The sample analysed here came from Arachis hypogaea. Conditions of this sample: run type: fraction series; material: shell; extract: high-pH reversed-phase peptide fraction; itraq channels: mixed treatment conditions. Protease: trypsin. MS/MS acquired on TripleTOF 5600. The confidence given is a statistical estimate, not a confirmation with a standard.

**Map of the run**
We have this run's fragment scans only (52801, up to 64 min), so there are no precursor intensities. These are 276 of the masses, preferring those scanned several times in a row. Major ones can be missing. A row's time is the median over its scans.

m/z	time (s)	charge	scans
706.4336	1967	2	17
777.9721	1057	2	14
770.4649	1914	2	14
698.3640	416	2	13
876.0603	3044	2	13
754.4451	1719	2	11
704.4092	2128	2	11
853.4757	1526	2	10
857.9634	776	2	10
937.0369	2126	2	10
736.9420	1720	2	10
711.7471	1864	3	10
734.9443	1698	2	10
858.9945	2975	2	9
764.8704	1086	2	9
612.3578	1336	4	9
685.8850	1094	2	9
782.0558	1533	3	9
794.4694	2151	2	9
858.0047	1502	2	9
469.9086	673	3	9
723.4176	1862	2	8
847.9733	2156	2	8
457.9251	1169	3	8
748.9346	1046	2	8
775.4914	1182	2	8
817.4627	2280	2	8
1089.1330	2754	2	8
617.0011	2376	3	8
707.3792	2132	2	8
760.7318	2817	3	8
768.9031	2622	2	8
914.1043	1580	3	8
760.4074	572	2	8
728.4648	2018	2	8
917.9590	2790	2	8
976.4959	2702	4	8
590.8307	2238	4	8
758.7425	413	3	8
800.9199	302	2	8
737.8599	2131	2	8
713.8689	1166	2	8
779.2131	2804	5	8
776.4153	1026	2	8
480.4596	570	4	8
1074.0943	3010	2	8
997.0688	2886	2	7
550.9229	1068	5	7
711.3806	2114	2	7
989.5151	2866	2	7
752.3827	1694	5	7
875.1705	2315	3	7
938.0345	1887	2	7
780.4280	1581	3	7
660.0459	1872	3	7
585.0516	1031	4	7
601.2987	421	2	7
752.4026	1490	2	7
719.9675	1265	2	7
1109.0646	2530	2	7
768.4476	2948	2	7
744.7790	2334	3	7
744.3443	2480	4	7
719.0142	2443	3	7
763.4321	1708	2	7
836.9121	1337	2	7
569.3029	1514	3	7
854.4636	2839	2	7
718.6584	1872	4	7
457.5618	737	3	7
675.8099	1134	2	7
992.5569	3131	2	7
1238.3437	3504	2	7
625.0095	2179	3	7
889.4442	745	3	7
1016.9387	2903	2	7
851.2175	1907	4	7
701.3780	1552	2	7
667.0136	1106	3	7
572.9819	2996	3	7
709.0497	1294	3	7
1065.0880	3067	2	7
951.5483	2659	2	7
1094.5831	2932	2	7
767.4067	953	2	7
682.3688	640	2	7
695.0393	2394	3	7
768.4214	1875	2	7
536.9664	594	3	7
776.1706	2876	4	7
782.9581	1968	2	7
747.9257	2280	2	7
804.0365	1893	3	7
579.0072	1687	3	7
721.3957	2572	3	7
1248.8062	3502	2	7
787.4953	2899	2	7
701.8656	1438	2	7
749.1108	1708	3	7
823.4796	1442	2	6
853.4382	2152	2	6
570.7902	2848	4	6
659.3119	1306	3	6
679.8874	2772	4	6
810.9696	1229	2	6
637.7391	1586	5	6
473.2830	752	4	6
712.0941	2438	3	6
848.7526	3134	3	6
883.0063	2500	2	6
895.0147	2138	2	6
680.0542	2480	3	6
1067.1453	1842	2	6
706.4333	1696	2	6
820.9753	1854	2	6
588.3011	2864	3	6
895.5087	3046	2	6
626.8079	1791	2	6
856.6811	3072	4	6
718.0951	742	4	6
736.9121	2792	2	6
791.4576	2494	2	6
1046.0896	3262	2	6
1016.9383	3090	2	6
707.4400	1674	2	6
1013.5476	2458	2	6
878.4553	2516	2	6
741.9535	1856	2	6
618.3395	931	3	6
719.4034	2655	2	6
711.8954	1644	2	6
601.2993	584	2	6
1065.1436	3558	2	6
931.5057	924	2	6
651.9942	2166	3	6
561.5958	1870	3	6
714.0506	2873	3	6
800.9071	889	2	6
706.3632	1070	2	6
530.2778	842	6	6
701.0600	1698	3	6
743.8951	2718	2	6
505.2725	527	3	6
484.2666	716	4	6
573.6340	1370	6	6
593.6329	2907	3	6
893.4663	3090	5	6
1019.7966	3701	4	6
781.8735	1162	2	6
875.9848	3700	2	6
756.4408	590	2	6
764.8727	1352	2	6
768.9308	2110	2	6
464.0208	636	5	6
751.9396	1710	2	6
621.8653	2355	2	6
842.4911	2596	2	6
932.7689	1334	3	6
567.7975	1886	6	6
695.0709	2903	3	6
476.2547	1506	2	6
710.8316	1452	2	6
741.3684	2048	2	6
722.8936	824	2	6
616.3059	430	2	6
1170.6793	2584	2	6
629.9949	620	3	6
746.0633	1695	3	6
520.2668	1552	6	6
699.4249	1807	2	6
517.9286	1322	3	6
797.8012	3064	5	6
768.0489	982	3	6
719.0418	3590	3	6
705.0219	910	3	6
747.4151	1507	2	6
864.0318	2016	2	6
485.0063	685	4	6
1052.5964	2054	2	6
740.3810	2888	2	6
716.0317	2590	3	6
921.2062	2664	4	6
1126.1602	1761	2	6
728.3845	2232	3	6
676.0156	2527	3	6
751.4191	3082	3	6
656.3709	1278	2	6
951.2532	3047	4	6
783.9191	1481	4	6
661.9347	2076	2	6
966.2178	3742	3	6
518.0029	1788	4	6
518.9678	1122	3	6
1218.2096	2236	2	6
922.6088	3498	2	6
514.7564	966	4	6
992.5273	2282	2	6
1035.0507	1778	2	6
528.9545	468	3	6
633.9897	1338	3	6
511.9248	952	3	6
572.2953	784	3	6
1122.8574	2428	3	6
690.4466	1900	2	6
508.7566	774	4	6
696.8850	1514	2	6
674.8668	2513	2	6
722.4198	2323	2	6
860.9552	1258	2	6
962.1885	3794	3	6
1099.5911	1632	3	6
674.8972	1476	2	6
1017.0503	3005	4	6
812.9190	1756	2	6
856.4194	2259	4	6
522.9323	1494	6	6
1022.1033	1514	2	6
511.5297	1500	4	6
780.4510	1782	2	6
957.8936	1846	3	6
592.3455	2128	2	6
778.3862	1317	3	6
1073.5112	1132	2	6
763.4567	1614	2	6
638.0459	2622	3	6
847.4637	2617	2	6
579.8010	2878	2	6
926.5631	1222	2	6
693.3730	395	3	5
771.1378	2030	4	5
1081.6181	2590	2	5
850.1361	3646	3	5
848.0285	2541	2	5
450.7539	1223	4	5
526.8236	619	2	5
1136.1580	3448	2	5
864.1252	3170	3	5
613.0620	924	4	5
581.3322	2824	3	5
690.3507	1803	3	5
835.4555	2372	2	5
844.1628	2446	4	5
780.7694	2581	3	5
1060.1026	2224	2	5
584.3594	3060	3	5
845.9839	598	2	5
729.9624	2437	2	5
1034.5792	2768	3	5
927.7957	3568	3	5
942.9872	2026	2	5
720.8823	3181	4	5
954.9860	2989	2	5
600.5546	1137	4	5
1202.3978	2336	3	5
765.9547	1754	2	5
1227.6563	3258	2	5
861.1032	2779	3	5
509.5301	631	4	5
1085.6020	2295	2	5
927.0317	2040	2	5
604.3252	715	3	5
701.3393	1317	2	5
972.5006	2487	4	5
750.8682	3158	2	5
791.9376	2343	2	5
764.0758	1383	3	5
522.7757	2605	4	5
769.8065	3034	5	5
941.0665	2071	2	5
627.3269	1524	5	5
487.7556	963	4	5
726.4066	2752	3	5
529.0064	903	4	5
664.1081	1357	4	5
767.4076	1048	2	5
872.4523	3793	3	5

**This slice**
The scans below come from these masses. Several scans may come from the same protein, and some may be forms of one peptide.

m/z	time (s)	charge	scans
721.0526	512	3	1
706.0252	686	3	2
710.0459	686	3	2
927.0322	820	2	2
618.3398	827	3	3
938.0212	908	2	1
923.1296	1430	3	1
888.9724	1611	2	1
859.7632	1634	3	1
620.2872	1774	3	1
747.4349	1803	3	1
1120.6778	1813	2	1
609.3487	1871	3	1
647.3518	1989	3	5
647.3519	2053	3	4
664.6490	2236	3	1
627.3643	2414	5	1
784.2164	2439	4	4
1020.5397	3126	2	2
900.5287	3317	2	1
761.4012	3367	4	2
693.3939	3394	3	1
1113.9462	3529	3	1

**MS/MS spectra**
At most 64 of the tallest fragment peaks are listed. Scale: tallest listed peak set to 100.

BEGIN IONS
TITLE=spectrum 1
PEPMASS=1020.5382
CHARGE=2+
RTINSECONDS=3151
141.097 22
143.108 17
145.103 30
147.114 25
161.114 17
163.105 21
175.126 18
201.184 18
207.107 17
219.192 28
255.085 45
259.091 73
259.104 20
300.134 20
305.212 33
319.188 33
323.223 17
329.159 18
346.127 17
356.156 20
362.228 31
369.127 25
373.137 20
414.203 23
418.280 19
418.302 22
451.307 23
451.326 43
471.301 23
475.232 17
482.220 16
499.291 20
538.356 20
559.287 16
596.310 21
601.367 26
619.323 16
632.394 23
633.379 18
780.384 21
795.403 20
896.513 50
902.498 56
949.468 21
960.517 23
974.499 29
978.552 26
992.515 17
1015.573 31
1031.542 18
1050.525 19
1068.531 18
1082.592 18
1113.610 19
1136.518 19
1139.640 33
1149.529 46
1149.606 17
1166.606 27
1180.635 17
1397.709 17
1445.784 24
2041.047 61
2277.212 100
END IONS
First choice: no reliable match

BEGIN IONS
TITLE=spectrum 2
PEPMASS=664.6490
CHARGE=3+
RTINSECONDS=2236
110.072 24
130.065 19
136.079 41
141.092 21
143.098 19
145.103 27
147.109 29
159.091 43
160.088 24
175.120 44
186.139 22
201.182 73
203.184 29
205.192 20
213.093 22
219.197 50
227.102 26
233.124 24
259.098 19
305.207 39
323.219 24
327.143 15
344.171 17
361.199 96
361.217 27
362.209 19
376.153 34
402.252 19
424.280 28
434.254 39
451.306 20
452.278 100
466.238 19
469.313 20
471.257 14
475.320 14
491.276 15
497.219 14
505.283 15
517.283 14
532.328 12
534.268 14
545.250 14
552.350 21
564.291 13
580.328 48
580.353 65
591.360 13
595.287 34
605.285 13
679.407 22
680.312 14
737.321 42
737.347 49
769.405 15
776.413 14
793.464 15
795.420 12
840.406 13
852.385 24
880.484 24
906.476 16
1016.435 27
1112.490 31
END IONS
First choice: [+304.2054]-FQVGGSPYDGFGDWR - 99%
From: PUM-HD domain-containing protein (Ahy_B09g098920, A0A444XTA4)
Matched peaks:
m/z 452.28: b1
m/z 361.20: y2
m/z 737.35: y6
m/z 175.12: y1
m/z 159.09: imm W
m/z 376.15: internal-PYD
m/z 1112.49: y9
m/z 424.28: a1
m/z 880.48: b6
m/z 679.41: b3
m/z 552.35: a2
m/z 344.17: y2-NH3
m/z 793.46: b5
m/z 776.41: b5-NH3
m/z 680.31: y5

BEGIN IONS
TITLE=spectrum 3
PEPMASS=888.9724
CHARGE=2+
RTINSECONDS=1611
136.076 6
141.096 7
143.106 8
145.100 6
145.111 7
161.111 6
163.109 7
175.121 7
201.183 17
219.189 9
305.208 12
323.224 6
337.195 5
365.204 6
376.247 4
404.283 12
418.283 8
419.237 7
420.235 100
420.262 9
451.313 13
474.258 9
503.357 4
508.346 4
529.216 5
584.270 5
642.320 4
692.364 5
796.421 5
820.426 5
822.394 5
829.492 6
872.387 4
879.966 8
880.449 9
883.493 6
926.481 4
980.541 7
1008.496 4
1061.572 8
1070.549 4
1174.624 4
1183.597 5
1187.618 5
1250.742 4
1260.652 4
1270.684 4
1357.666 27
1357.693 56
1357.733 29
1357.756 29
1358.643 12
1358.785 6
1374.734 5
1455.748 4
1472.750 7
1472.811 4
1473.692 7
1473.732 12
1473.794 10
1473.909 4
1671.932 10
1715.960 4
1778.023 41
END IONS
First choice: [+304.2054]-DPSSQELLEAVER - 99%
From: RING-type E3 ubiquitin transferase (Ahy_A08g039580, A0A445BWP4)
Matched peaks:
m/z 420.24: b1
m/z 1357.69: y12
m/z 1357.67: b10-NH3
m/z 1473.79: b11
m/z 474.26: y4
m/z 880.45: precursor-NH3²⁺
m/z 879.97: precursor-H2O²⁺
m/z 175.12: y1
m/z 829.49: y7
m/z 1455.75: b11-H2O
m/z 1174.62: b8
m/z 1260.65: y11

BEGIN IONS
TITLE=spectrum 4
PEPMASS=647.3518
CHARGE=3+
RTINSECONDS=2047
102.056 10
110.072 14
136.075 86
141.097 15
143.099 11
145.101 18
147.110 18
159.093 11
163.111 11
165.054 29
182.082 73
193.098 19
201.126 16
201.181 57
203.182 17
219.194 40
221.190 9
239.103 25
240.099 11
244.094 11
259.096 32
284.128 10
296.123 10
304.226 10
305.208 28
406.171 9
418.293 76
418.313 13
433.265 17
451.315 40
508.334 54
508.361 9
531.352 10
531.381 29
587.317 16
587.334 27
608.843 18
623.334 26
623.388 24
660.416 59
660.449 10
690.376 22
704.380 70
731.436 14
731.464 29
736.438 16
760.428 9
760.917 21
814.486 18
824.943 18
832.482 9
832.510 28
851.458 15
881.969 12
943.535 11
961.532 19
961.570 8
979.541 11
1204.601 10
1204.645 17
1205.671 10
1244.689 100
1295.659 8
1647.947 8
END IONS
First choice: [+304.2054]-IIEATEQDIDGK[+304.2054] - 99%
From: PsbP C-terminal domain-containing protein (Ahy_A04g017221, A0A445DAB3)
Matched peaks:
m/z 418.29: b1
m/z 660.42: b3
m/z 508.33: y2
m/z 451.32: y1
m/z 731.46: b4
m/z 531.38: b2
m/z 832.51: b5
m/z 961.53: y6-H2O
m/z 814.49: b5-H2O
m/z 1204.65: b8
m/z 736.44: y4
m/z 943.54: b6-H2O
m/z 979.54: y6
m/z 102.06: imm E
m/z 961.57: b6

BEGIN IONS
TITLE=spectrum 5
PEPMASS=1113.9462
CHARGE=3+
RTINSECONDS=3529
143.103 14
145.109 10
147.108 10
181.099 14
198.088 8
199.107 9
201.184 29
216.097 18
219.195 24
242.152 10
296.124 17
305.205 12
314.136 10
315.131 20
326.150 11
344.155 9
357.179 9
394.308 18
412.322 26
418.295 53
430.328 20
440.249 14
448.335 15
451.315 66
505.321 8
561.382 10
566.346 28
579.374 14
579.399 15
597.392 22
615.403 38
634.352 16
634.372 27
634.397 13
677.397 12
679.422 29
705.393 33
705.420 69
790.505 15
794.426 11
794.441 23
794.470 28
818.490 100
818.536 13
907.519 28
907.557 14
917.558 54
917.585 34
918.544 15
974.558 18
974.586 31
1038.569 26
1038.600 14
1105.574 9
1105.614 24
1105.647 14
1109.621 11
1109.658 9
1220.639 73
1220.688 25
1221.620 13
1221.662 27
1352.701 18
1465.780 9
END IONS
First choice: [+304.2054]-ISEALVGMDPTLQSQIDQAMIDLDK[+304.2054] - 99%
From: phosphopyruvate hydratase (Ahy_A07g031090, A0A445C2U0)
Matched peaks:
m/z 818.49: b5
m/z 1220.64: b9
m/z 705.42: b4
m/z 451.32: y1
m/z 917.56: b6
m/z 418.30: b1
m/z 974.59: b7
m/z 679.42: y3
m/z 794.47: y4
m/z 566.35: y2
m/z 634.37: b3
m/z 1038.57: y6
m/z 1105.61: b8
m/z 315.13: internal-DQA
m/z 216.10: internal-QS
m/z 1352.70: y9
m/z 296.12: internal-DPT-H2O
m/z 907.56: y5
m/z 440.25: internal-PTLQ
m/z 1109.62: y7
m/z 314.14: internal-DPT
m/z 199.11: internal-PT
m/z 1465.78: y10
m/z 344.16: internal-QSQ
m/z 198.09: internal-QS-H2O
m/z 505.32: b2

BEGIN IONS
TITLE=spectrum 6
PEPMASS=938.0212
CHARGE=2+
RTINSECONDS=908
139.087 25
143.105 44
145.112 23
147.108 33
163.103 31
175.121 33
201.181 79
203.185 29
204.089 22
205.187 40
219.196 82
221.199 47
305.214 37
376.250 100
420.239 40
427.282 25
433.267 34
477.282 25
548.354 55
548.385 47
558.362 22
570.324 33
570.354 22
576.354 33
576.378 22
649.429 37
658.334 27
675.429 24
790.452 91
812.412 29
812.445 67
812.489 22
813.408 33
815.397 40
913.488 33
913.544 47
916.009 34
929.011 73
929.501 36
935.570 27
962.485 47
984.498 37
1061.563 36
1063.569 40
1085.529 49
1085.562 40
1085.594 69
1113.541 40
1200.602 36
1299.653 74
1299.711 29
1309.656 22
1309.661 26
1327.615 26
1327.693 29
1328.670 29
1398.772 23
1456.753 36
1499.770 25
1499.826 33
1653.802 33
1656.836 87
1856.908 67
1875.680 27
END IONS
First choice: [+304.2054]-ATVVDGDELTPK[+304.2054] with a sodium ion in place of a proton (+21.982 Da); the site is not settled - 90%
From: Ara h 8 allergen isoform (Ahy_Scaffold6g108211, B0YIU5)
Matched peaks:
m/z 376.25: b1
m/z 790.45: b5
m/z 1299.65: y9
m/z 929.01: precursor-H2O²⁺
m/z 1085.53: a8
m/z 1085.56: y7
m/z 1113.54: b8
m/z 305.21: cleaved tag
m/z 649.43: y3
m/z 984.50: b7
m/z 1200.60: y8
m/z 929.50: precursor-NH3²⁺
m/z 1499.77: y11
m/z 675.43: b4
m/z 1309.66: b10-H2O
m/z 558.36: b3-H2O

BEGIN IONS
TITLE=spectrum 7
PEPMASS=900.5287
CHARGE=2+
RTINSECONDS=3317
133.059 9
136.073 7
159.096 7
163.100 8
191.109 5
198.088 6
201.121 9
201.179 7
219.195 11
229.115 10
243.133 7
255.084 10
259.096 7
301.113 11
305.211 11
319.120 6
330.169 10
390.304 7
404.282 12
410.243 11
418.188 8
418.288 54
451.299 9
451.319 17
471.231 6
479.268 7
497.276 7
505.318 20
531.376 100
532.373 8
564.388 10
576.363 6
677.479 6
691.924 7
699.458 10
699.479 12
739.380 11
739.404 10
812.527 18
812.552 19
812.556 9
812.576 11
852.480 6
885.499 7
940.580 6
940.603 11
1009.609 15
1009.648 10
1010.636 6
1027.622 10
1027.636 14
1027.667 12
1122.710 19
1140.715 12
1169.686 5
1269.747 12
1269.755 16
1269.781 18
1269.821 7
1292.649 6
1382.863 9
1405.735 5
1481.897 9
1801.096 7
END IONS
First choice: [+304.2054]-LIPAIQSIEIVEGN - 99%
From: Ara h 8 allergen isoform (Ahy_Scaffold6g108211, B0YIU5)
Matched peaks:
m/z 531.38: b2
m/z 418.29: b1
m/z 1122.71: b8-H2O
m/z 1269.78: b9
m/z 1027.64: b7
m/z 699.48: b4
m/z 1140.72: b8
m/z 940.60: b6
m/z 301.11: y3-H2O
m/z 305.21: cleaved tag
m/z 1009.65: b7-H2O
m/z 133.06: y1
m/z 1382.86: b10
m/z 1481.90: b11
m/z 812.56: b5
m/z 418.19: y4
m/z 390.30: a1
m/z 319.12: y3
m/z 1010.64: b7-NH3

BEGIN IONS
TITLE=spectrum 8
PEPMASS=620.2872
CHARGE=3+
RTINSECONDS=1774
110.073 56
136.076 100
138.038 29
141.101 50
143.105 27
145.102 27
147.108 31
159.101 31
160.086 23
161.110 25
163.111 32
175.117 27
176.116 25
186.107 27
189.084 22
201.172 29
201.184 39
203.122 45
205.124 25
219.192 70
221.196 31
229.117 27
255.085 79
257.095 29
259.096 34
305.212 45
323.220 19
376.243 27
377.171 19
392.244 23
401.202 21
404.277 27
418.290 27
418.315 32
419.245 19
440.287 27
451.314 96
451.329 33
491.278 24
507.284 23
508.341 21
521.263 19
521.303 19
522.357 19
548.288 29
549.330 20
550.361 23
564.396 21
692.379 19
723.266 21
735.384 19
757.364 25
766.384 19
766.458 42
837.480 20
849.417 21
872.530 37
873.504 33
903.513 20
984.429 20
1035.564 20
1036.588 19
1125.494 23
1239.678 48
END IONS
First choice: [+304.2054]-SEVNDEDFAELMR - 90%
From: Uncharacterized protein (Ahy_B06g085909, A0A444YW02)
Matched peaks:
m/z 305.21: cleaved tag
m/z 548.29: y4
m/z 175.12: y1
m/z 1125.49: y9
m/z 392.24: b1
m/z 849.42: b5
m/z 419.25: y3
m/z 766.38: y6

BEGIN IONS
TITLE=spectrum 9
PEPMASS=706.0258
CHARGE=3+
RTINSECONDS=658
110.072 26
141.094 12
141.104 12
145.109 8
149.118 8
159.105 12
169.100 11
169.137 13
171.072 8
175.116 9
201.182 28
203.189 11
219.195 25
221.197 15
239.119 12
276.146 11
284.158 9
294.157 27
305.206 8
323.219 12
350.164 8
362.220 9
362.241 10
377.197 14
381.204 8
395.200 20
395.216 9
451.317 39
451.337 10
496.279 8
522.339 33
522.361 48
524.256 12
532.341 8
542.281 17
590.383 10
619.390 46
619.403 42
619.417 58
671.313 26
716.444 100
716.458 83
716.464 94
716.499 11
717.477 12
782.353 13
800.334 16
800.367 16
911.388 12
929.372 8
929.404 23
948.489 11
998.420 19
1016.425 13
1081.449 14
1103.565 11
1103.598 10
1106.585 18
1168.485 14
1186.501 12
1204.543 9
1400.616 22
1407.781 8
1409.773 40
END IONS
First choice: GVHTFEEESTSPVPPAK[+304.2054] - 99%
From: Ara h 8 allergen isoform (Ahy_Scaffold6g108211, B0YIU5)
Matched peaks:
m/z 716.46: y4
m/z 522.36: y2
m/z 619.40: y3
m/z 451.32: y1
m/z 294.16: b3
m/z 671.31: b6
m/z 110.07: imm H
m/z 929.40: b8
m/z 1400.62: b13
m/z 395.20: b4
m/z 998.42: b9-H2O
m/z 542.28: b5
m/z 800.37: b7
m/z 377.20: b4-H2O
m/z 1016.43: b9
m/z 782.35: b7-H2O
m/z 1186.50: b11-H2O
m/z 524.26: b5-H2O
m/z 911.39: b8-H2O
m/z 276.15: b3-H2O
m/z 284.16: internal-SPV

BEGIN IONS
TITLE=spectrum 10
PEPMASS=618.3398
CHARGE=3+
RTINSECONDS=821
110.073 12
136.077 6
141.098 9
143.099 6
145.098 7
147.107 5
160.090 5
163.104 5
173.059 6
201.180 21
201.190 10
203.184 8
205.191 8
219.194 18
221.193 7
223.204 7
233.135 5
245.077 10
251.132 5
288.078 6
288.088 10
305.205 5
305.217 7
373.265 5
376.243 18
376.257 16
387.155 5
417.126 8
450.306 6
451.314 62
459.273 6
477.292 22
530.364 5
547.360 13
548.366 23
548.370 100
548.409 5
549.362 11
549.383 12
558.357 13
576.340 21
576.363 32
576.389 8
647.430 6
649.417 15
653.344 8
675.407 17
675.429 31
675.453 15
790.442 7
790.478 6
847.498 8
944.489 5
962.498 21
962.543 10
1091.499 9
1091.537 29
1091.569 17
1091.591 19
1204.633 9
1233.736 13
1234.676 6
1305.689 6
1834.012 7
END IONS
Compared with scan 6, the neutral mass is about 22.03 Da lighter. Shared peaks include that scan's b1, b4, b5 and y3.
First choice: [+304.2054]-ATVVDGDELTPK[+304.2054] - 99%
From: Ara h 8 allergen isoform (Ahy_Scaffold6g108211, B0YIU5)
Matched peaks:
m/z 548.37: y2
m/z 451.31: y1
m/z 576.36: b3
m/z 675.43: b4
m/z 1091.54: b8
m/z 477.29: b2
m/z 962.50: b7
m/z 376.24: b1
m/z 649.42: y3
m/z 558.36: b3-H2O
m/z 245.08: internal-DE
m/z 1204.63: b9
m/z 417.13: internal-DGDE
m/z 847.50: b6
m/z 790.44: b5
m/z 1305.69: b10
m/z 944.49: b7-H2O

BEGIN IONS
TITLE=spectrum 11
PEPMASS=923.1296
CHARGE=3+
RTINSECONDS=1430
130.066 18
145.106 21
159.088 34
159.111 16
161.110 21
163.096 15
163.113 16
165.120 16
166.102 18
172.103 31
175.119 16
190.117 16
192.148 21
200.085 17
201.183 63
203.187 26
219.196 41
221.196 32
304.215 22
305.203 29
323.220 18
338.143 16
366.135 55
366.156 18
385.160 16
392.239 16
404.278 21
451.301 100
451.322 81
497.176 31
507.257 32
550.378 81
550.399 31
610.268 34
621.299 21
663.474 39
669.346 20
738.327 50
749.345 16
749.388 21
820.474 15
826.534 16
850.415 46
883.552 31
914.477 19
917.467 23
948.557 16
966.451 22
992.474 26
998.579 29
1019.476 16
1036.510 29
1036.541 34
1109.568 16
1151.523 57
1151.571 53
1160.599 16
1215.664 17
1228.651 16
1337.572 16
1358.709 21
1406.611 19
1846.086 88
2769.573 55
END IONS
First choice: [+304.2054]-SN[+0.9840]NQTSVDWSETDDGYIVK[+304.2054] - 45%; [+304.2054]-SNN[+0.9840]QTSVDWSETDDGYIVK[+304.2054] - 40%; [+304.2054]-SNNQ[+0.9840]TSVDWSETDDGYIVK[+304.2054] - 10%
The site of the modification is ambiguous.
From: SHSP domain-containing protein (Ahy_B08g093129, A0A444Y5B8)
Matched peaks under the best match:
m/z 451.32: y1
m/z 550.38: y2
m/z 850.42: b5
m/z 663.47: y3
m/z 883.55: y5
m/z 998.58: y6
m/z 1036.51: b7
m/z 392.24: b1
m/z 826.53: y4
m/z 1019.48: b7-NH3

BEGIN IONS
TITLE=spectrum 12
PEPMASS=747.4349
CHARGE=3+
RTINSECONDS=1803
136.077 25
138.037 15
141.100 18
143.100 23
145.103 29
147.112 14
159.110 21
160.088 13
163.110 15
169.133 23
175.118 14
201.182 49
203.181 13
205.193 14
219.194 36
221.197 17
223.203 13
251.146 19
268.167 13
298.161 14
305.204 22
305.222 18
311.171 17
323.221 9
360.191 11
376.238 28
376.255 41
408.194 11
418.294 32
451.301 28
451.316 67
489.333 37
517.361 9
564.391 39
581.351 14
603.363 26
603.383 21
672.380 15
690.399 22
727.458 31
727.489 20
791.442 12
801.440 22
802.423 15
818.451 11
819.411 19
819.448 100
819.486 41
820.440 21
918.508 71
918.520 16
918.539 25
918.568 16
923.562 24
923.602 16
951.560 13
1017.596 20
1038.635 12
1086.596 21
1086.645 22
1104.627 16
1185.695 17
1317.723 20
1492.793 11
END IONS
First choice: [+304.2054]-ALNSEVVSVNPVYLK[+304.2054] - 99%
From: N-acyl-aliphatic-L-amino acid amidohydrolase (Ahy_B10g103540, A0A444X3R1)
Matched peaks:
m/z 819.45: b5
m/z 451.32: y1
m/z 376.26: b1
m/z 819.49: y12²⁺
m/z 489.33: b2
m/z 727.46: y3
m/z 603.36: y8-H2O²⁺
m/z 136.08: imm Y
m/z 690.40: b4
m/z 801.44: b5-H2O
m/z 603.38: b3
m/z 1086.60: b8-H2O
m/z 1317.72: b10
m/z 1017.60: b7
m/z 1185.70: b9-H2O
m/z 311.17: internal-VNP
m/z 923.60: y5
m/z 918.52: b6
m/z 1104.63: b8
m/z 802.42: b5-NH3
m/z 360.19: internal-PVY

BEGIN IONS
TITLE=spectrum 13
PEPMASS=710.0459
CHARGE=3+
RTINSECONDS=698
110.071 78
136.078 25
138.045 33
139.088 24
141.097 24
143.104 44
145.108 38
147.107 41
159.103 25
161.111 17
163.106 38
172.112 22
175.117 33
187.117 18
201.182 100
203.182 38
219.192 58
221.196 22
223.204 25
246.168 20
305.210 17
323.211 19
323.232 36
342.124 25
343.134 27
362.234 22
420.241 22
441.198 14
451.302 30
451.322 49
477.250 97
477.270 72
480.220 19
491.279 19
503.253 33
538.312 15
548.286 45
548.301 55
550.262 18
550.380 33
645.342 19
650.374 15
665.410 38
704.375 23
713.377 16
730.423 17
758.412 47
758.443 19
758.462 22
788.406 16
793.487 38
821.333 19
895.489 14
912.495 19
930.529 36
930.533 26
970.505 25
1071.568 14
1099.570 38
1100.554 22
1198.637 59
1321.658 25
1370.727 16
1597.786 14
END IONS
First choice: [+304.2054]-GDAPLPDEVHQDVK[+304.2054] - 99%
From: Ara h 8 allergen isoform (Ahy_Scaffold6g108211, B0YIU5)
Matched peaks:
m/z 110.07: imm H
m/z 477.27: b2
m/z 1198.64: b9
m/z 548.30: b3
m/z 451.32: y1
m/z 665.41: y3
m/z 793.49: y4
m/z 1099.57: b8
m/z 550.38: y2
m/z 930.53: y5
m/z 970.51: b7
m/z 704.38: precursor-NH3³⁺
m/z 362.23: b1
m/z 645.34: b4
m/z 480.22: internal-VHQD
m/z 758.44: b5
m/z 1370.73: y9
m/z 441.20: internal-PDEV
m/z 1071.57: a8

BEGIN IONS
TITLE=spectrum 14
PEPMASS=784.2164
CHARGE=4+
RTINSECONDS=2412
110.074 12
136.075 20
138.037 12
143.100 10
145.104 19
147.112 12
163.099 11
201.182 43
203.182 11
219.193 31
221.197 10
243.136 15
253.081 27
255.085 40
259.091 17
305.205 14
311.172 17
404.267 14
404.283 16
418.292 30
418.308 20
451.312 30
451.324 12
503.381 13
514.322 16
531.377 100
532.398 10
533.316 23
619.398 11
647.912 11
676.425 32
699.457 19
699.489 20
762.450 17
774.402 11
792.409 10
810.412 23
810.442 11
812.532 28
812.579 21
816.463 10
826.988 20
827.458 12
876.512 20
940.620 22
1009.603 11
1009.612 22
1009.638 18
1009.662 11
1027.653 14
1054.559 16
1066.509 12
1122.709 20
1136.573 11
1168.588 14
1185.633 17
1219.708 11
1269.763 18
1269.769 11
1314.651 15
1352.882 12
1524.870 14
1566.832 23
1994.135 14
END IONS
Relative to scan 7, this peptide measures about 1333.79 Da heavier. The peaks in common include scan 7's b1, b2, b6, b7 and b9.
First choice: [+304.2054]-LIPAIQSIEIVEGN[+0.9840]GGPGTVK[+304.2054]K[+304.2054] - 95%
From: Ara h 8 allergen isoform (Ahy_Scaffold6g108211, B0YIU5)
Matched peaks:
m/z 531.38: b2
m/z 676.43: y8²⁺
m/z 418.29: b1
m/z 940.62: b6
m/z 1122.71: b8-H2O
m/z 876.51: y12²⁺
m/z 826.99: y11²⁺
m/z 699.46: b4
m/z 1009.64: b7-H2O
m/z 762.45: y10²⁺
m/z 1027.65: b7
m/z 1994.14: b17
m/z 503.38: a2
m/z 451.32: y1
m/z 1269.77: b9
m/z 647.91: y7²⁺
m/z 619.40: y6²⁺

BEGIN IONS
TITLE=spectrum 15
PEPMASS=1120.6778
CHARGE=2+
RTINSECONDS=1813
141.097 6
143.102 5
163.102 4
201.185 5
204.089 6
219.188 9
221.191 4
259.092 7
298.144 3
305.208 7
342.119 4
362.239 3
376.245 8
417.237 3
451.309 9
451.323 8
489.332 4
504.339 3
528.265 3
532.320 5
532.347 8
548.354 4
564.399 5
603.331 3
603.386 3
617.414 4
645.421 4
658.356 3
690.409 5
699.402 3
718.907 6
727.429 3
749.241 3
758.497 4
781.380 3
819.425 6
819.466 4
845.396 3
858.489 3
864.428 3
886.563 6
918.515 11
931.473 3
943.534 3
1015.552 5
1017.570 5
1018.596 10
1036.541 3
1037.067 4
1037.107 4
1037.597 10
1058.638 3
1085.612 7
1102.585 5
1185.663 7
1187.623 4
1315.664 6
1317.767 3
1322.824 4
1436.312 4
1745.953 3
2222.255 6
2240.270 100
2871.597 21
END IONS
The same neutral mass as scan 12, at another charge and at about the same time. Shared peaks include scan 12's b1, b2, b3, b4, b5, b6 and y1.
First choice: [+304.2054]-ALNSEVVSVNPVYLK[+304.2054] - 90%
From: N-acyl-aliphatic-L-amino acid amidohydrolase (Ahy_B10g103540, A0A444X3R1)
Matched peaks:
m/z 918.52: b6
m/z 451.32: y1
m/z 376.25: b1
m/z 1185.66: b9-H2O
m/z 1017.57: b7
m/z 564.40: y2
m/z 690.41: b4
m/z 1322.82: y9
m/z 489.33: b2
m/z 819.47: b5
m/z 603.39: b3

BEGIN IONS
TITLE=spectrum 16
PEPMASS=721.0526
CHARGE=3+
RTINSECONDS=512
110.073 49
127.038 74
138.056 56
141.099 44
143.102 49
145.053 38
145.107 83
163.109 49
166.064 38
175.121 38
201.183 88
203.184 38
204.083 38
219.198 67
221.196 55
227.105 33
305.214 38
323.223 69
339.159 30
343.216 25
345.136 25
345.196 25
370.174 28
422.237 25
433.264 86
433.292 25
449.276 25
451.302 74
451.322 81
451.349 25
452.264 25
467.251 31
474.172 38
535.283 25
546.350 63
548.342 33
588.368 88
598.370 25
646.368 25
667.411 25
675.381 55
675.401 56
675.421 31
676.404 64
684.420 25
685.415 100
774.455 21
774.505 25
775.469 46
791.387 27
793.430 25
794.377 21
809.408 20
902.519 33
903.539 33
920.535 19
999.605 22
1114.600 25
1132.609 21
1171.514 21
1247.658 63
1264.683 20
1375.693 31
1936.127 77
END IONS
First choice: [+304.2054]-QIEVQTEDQTPHK[+304.2054] - 99%
From: SHSP domain-containing protein (Ahy_B08g093129, A0A444Y5B8)
Matched peaks:
m/z 685.42: y3
m/z 588.37: y2
m/z 433.26: b1
m/z 451.32: y1
m/z 546.35: b2
m/z 1247.66: b8
m/z 675.40: b3
m/z 110.07: imm H
m/z 902.52: b5
m/z 1375.69: b9
m/z 667.41: y3-H2O
m/z 1114.60: b7-H2O
m/z 343.22: y3²⁺
m/z 345.14: internal-DQT
m/z 774.46: b4
m/z 1132.61: b7

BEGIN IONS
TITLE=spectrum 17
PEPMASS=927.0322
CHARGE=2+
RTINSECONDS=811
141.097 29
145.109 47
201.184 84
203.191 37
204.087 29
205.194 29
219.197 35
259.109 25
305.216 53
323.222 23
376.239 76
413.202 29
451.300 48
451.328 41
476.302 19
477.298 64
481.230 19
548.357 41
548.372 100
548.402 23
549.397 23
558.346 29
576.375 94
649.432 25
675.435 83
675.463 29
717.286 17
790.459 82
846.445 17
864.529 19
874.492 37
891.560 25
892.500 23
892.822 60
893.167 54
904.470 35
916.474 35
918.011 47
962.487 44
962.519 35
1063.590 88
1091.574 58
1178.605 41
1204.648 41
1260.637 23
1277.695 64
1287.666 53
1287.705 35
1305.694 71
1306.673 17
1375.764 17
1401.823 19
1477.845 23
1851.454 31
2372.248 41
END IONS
The same neutral mass as scan 10, at another charge and at about the same time. Shared peaks include scan 10's b3, b4, b5, b7, b9, b10, y2 and y3.
First choice: [+304.2054]-ATVVDGDELTPK[+304.2054] - 99%
From: Ara h 8 allergen isoform (Ahy_Scaffold6g108211, B0YIU5)
Matched peaks:
m/z 548.37: y2
m/z 576.38: b3
m/z 1063.59: y7
m/z 675.44: b4
m/z 790.46: b5
m/z 1305.69: b10
m/z 477.30: b2
m/z 1277.70: y9
m/z 1091.57: b8
m/z 1287.67: b10-H2O
m/z 305.22: cleaved tag
m/z 918.01: precursor-H2O²⁺
m/z 451.33: y1
m/z 1178.61: y8
m/z 1204.65: b9
m/z 962.52: b7
m/z 558.35: b3-H2O
m/z 891.56: y5
m/z 649.43: y3

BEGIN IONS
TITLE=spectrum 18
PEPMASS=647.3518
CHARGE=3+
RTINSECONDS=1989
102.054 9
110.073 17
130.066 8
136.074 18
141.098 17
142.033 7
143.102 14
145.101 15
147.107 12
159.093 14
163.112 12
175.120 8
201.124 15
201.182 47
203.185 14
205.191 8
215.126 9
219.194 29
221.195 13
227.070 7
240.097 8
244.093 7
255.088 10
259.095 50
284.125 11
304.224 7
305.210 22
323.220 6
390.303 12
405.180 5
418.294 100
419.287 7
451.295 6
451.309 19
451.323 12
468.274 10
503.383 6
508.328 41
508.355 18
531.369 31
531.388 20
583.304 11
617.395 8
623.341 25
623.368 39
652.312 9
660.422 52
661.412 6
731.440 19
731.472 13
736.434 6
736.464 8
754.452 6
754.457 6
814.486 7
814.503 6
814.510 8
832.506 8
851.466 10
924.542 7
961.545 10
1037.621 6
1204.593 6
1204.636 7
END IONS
Same precursor as scan 4. The peaks in common include that scan's b1, b2, b3, b4, b5, b8 and y1.
First choice: [+304.2054]-IIEATEQDIDGK[+304.2054] - 99%
From: PsbP C-terminal domain-containing protein (Ahy_A04g017221, A0A445DAB3)
Matched peaks:
m/z 418.29: b1
m/z 660.42: b3
m/z 623.37: y3
m/z 531.39: b2
m/z 731.47: b4
m/z 390.30: a1
m/z 451.32: y1
m/z 851.47: y5
m/z 961.55: b6
m/z 102.05: imm E
m/z 736.46: y4
m/z 832.51: b5
m/z 1204.64: b8
m/z 814.50: b5-H2O
m/z 503.38: a2

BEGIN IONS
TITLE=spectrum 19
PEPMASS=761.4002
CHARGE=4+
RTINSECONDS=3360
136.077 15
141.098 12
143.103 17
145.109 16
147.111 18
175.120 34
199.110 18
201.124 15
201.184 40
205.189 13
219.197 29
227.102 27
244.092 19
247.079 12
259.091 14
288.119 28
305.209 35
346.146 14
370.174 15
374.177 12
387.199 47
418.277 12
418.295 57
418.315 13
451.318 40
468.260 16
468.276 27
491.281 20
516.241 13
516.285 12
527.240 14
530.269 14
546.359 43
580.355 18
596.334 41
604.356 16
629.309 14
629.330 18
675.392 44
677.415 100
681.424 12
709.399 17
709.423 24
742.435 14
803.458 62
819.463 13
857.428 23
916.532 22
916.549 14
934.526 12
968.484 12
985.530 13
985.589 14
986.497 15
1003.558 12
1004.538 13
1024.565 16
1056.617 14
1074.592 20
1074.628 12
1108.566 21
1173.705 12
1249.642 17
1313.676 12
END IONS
First choice: [+304.2054]-IQEQLSAVTADMVMLSTNEPEK[+304.2054] - 99%
From: Methionyl-tRNA formyltransferase (Ahy_B05g074422, A0A444YZ54)
Matched peaks:
m/z 677.42: y3
m/z 803.46: b4
m/z 418.30: b1
m/z 675.39: b3
m/z 546.36: b2
m/z 451.32: y1
m/z 305.21: cleaved tag
m/z 288.12: internal-TAD
m/z 1108.57: y7
m/z 1074.59: b7
m/z 580.36: y2
m/z 1056.62: b7-H2O
m/z 916.55: b5
m/z 1004.54: y6-NH3
m/z 1003.56: b6

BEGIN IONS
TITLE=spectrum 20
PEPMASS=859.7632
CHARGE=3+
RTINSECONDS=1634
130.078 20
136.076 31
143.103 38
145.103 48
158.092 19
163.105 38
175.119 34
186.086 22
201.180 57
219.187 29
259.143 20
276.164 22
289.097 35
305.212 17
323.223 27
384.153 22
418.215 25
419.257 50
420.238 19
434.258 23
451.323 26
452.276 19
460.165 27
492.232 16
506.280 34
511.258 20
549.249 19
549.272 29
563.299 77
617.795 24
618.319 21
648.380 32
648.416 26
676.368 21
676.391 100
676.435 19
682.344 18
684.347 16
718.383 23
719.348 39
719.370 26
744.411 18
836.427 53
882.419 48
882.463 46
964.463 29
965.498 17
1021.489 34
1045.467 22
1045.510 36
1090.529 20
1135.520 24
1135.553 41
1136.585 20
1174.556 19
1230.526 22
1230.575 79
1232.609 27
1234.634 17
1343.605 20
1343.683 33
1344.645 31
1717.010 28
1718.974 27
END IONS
First choice: [+304.2054]-NSGIC[+57.0215]QGNVLGQYYGIGSETR - 99%
From: Stress up-regulated Nod 19 protein (Ahy_B03g062125, A0A444ZTE4)
Matched peaks:
m/z 676.39: b4
m/z 1230.58: y11
m/z 563.30: b3
m/z 836.43: b5
m/z 419.26: b1
m/z 882.42: y8
m/z 1135.55: b8
m/z 1045.51: y9
m/z 289.10: internal-C[+57.0215]Q
m/z 175.12: y1
m/z 1021.49: b7
m/z 506.28: b2
m/z 1343.68: y12
m/z 136.08: imm Y
m/z 549.27: y5
m/z 719.37: y7
m/z 276.16: y2
m/z 384.15: internal-YYG
m/z 186.09: internal-QG
m/z 259.14: y2-NH3
m/z 158.09: y1-NH3
m/z 305.21: cleaved tag
m/z 1234.63: b9
m/z 492.23: y4

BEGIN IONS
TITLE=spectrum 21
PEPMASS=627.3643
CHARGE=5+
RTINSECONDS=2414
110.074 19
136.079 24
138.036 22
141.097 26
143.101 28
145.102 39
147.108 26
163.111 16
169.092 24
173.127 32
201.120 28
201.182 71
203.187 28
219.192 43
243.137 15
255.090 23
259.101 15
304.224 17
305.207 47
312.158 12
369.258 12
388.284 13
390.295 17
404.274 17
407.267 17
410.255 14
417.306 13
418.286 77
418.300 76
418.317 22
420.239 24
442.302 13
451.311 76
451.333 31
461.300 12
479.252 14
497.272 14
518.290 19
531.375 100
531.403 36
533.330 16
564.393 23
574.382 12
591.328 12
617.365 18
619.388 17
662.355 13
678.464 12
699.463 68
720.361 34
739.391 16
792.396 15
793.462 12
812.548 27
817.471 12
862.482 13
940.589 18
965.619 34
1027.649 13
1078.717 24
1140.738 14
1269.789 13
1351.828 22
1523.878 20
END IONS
Relative to scan 14, this peptide measures about 1.05 Da lighter. The peaks in common include that scan's b1, b2, b4, b7 and b9.
First choice: [+304.2054]-LIPAIQSIEIVEGNGGPGTVK[+304.2054]K[+304.2054] - 90%
From: Ara h 8 allergen isoform (Ahy_Scaffold6g108211, B0YIU5)
Matched peaks:
m/z 531.38: b2
m/z 451.31: y1
m/z 418.30: b1
m/z 699.46: b4
m/z 812.55: b5
m/z 1351.83: y8
m/z 940.59: b6
m/z 390.30: a1
m/z 497.27: internal-PAIQS
m/z 1140.74: b8
m/z 1269.79: b9
m/z 442.30: y2²⁺
m/z 1027.65: b7
m/z 817.47: y11-H2O²⁺

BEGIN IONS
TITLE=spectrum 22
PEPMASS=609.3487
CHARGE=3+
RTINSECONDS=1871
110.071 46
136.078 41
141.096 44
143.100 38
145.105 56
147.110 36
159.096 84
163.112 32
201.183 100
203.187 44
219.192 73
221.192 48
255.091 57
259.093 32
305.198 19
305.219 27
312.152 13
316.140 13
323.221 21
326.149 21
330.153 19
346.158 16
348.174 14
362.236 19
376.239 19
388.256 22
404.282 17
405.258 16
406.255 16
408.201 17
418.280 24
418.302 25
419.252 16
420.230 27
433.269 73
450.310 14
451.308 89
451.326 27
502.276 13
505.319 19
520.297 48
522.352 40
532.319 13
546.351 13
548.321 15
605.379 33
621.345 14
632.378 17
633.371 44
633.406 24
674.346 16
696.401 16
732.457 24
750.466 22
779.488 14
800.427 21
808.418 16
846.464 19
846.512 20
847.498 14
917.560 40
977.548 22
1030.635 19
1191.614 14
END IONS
First choice: [+304.2054]-TNIVNMVDIAK[+304.2054] - 90%
From: Methionyl-tRNA formyltransferase (Ahy_B05g074422, A0A444YZ54)
Matched peaks:
m/z 520.30: b2
m/z 522.35: y2
m/z 451.33: y1
m/z 732.46: b4
m/z 750.47: y4
m/z 977.55: b6
m/z 846.51: b5
m/z 406.26: b1
m/z 1191.61: b8

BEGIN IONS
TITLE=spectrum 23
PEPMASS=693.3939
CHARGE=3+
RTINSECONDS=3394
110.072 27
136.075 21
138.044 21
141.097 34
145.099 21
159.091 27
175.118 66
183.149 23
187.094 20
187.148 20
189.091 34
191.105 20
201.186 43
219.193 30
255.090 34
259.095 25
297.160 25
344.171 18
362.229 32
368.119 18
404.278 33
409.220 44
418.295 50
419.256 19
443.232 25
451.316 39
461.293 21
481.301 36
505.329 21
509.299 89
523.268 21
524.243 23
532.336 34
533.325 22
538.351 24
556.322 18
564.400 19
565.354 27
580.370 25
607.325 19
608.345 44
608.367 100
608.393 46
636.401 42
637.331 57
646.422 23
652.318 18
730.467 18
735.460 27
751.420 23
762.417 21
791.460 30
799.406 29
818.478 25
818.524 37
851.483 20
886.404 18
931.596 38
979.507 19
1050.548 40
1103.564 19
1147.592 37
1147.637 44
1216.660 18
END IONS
First choice: [+304.2054]-GFVPLLPAQTILDFSR - 99%
From: Protein SMG7 (Ahy_B07g088473, A0A444YEL6)
Matched peaks:
m/z 608.37: b3
m/z 509.30: b2
m/z 175.12: y1
m/z 637.33: y5
m/z 409.22: y3
m/z 1050.55: y9
m/z 931.60: b6
m/z 818.52: b5
m/z 1147.59: y10
m/z 481.30: a2
m/z 362.23: b1
m/z 580.37: a3
m/z 524.24: y4
m/z 979.51: y8

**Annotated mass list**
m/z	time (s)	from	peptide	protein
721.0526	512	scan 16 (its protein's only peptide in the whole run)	[+304.2054]-QIEVQTEDQTPHK[+304.2054]	SHSP domain-containing protein (A0A444Y5B8) (rests on one peptide)
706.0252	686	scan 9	GVHTFEEESTSPVPPAK[+304.2054]	Ara h 8 allergen isoform (B0YIU5)
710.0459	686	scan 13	[+304.2054]-GDAPLPDEVHQDVK[+304.2054]	Ara h 8 allergen isoform (B0YIU5)
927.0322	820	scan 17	[+304.2054]-ATVVDGDELTPK[+304.2054]	Ara h 8 allergen isoform (B0YIU5)
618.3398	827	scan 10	[+304.2054]-ATVVDGDELTPK[+304.2054]	Ara h 8 allergen isoform (B0YIU5)
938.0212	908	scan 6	[+304.2054]-ATVVDGDELTPK[+304.2054] plus a sodium ion in place of a proton (+21.982 Da), site not determined	Ara h 8 allergen isoform (B0YIU5)
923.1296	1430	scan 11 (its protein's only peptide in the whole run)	[+304.2054]-SN[+0.9840]NQTSVDWSETDDGYIVK[+304.2054] (site uncertain)	SHSP domain-containing protein (A0A444Y5B8) (rests on one peptide)
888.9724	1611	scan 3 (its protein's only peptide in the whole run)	[+304.2054]-DPSSQELLEAVER	RING-type E3 ubiquitin transferase (A0A445BWP4) (rests on one peptide)
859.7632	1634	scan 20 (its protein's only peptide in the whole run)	[+304.2054]-NSGIC[+57.0215]QGNVLGQYYGIGSETR	Stress up-regulated Nod 19 protein (A0A444ZTE4) (rests on one peptide)
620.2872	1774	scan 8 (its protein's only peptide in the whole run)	[+304.2054]-SEVNDEDFAELMR	Uncharacterized protein (A0A444YW02) (rests on one peptide)
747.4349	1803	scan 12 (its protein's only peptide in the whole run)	[+304.2054]-ALNSEVVSVNPVYLK[+304.2054]	N-acyl-aliphatic-L-amino acid amidohydrolase (A0A444X3R1) (rests on one peptide)
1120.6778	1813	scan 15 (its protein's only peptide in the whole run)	[+304.2054]-ALNSEVVSVNPVYLK[+304.2054]	N-acyl-aliphatic-L-amino acid amidohydrolase (A0A444X3R1) (rests on one peptide)
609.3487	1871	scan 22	[+304.2054]-TNIVNMVDIAK[+304.2054]	Methionyl-tRNA formyltransferase (A0A444YZ54)
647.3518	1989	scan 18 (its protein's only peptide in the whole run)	[+304.2054]-IIEATEQDIDGK[+304.2054]	PsbP C-terminal domain-containing protein (A0A445DAB3) (rests on one peptide)
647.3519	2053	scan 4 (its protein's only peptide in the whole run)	[+304.2054]-IIEATEQDIDGK[+304.2054]	PsbP C-terminal domain-containing protein (A0A445DAB3) (rests on one peptide)
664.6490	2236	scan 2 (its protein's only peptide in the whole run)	[+304.2054]-FQVGGSPYDGFGDWR	PUM-HD domain-containing protein (A0A444XTA4) (rests on one peptide)
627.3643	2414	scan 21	[+304.2054]-LIPAIQSIEIVEGNGGPGTVK[+304.2054]K[+304.2054]	Ara h 8 allergen isoform (B0YIU5)
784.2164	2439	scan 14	[+304.2054]-LIPAIQSIEIVEGN[+0.9840]GGPGTVK[+304.2054]K[+304.2054]	Ara h 8 allergen isoform (B0YIU5)
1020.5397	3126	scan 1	not assigned	-
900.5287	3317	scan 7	[+304.2054]-LIPAIQSIEIVEGN	Ara h 8 allergen isoform (B0YIU5)
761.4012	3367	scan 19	[+304.2054]-IQEQLSAVTADMVMLSTNEPEK[+304.2054]	Methionyl-tRNA formyltransferase (A0A444YZ54)
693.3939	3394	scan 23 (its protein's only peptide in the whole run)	[+304.2054]-GFVPLLPAQTILDFSR	Protein SMG7 (A0A444YEL6) (rests on one peptide)
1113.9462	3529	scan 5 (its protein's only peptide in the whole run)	[+304.2054]-ISEALVGMDPTLQSQIDQAMIDLDK[+304.2054]	phosphopyruvate hydratase (A0A445C2U0) (rests on one peptide)

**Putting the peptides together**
- Scans 6, 7, 9, 10, 13, 14, 17 and 21: 5 peptides of Ara h 8 allergen isoform (Ahy_Scaffold6g108211, B0YIU5). These scans cover residues 2-18, 22-55 and 123-136 of its 153 residues.
- Scans 11 and 16: 2 peptides of SHSP domain-containing protein (Ahy_B08g093129, A0A444Y5B8). These scans cover residues 7-19 and 81-99 of its 196 residues.
- Scans 19 and 22: 2 peptides of Methionyl-tRNA formyltransferase (Ahy_B05g074422, A0A444YZ54). These scans cover residues 211-232 and 616-626 of its 1098 residues.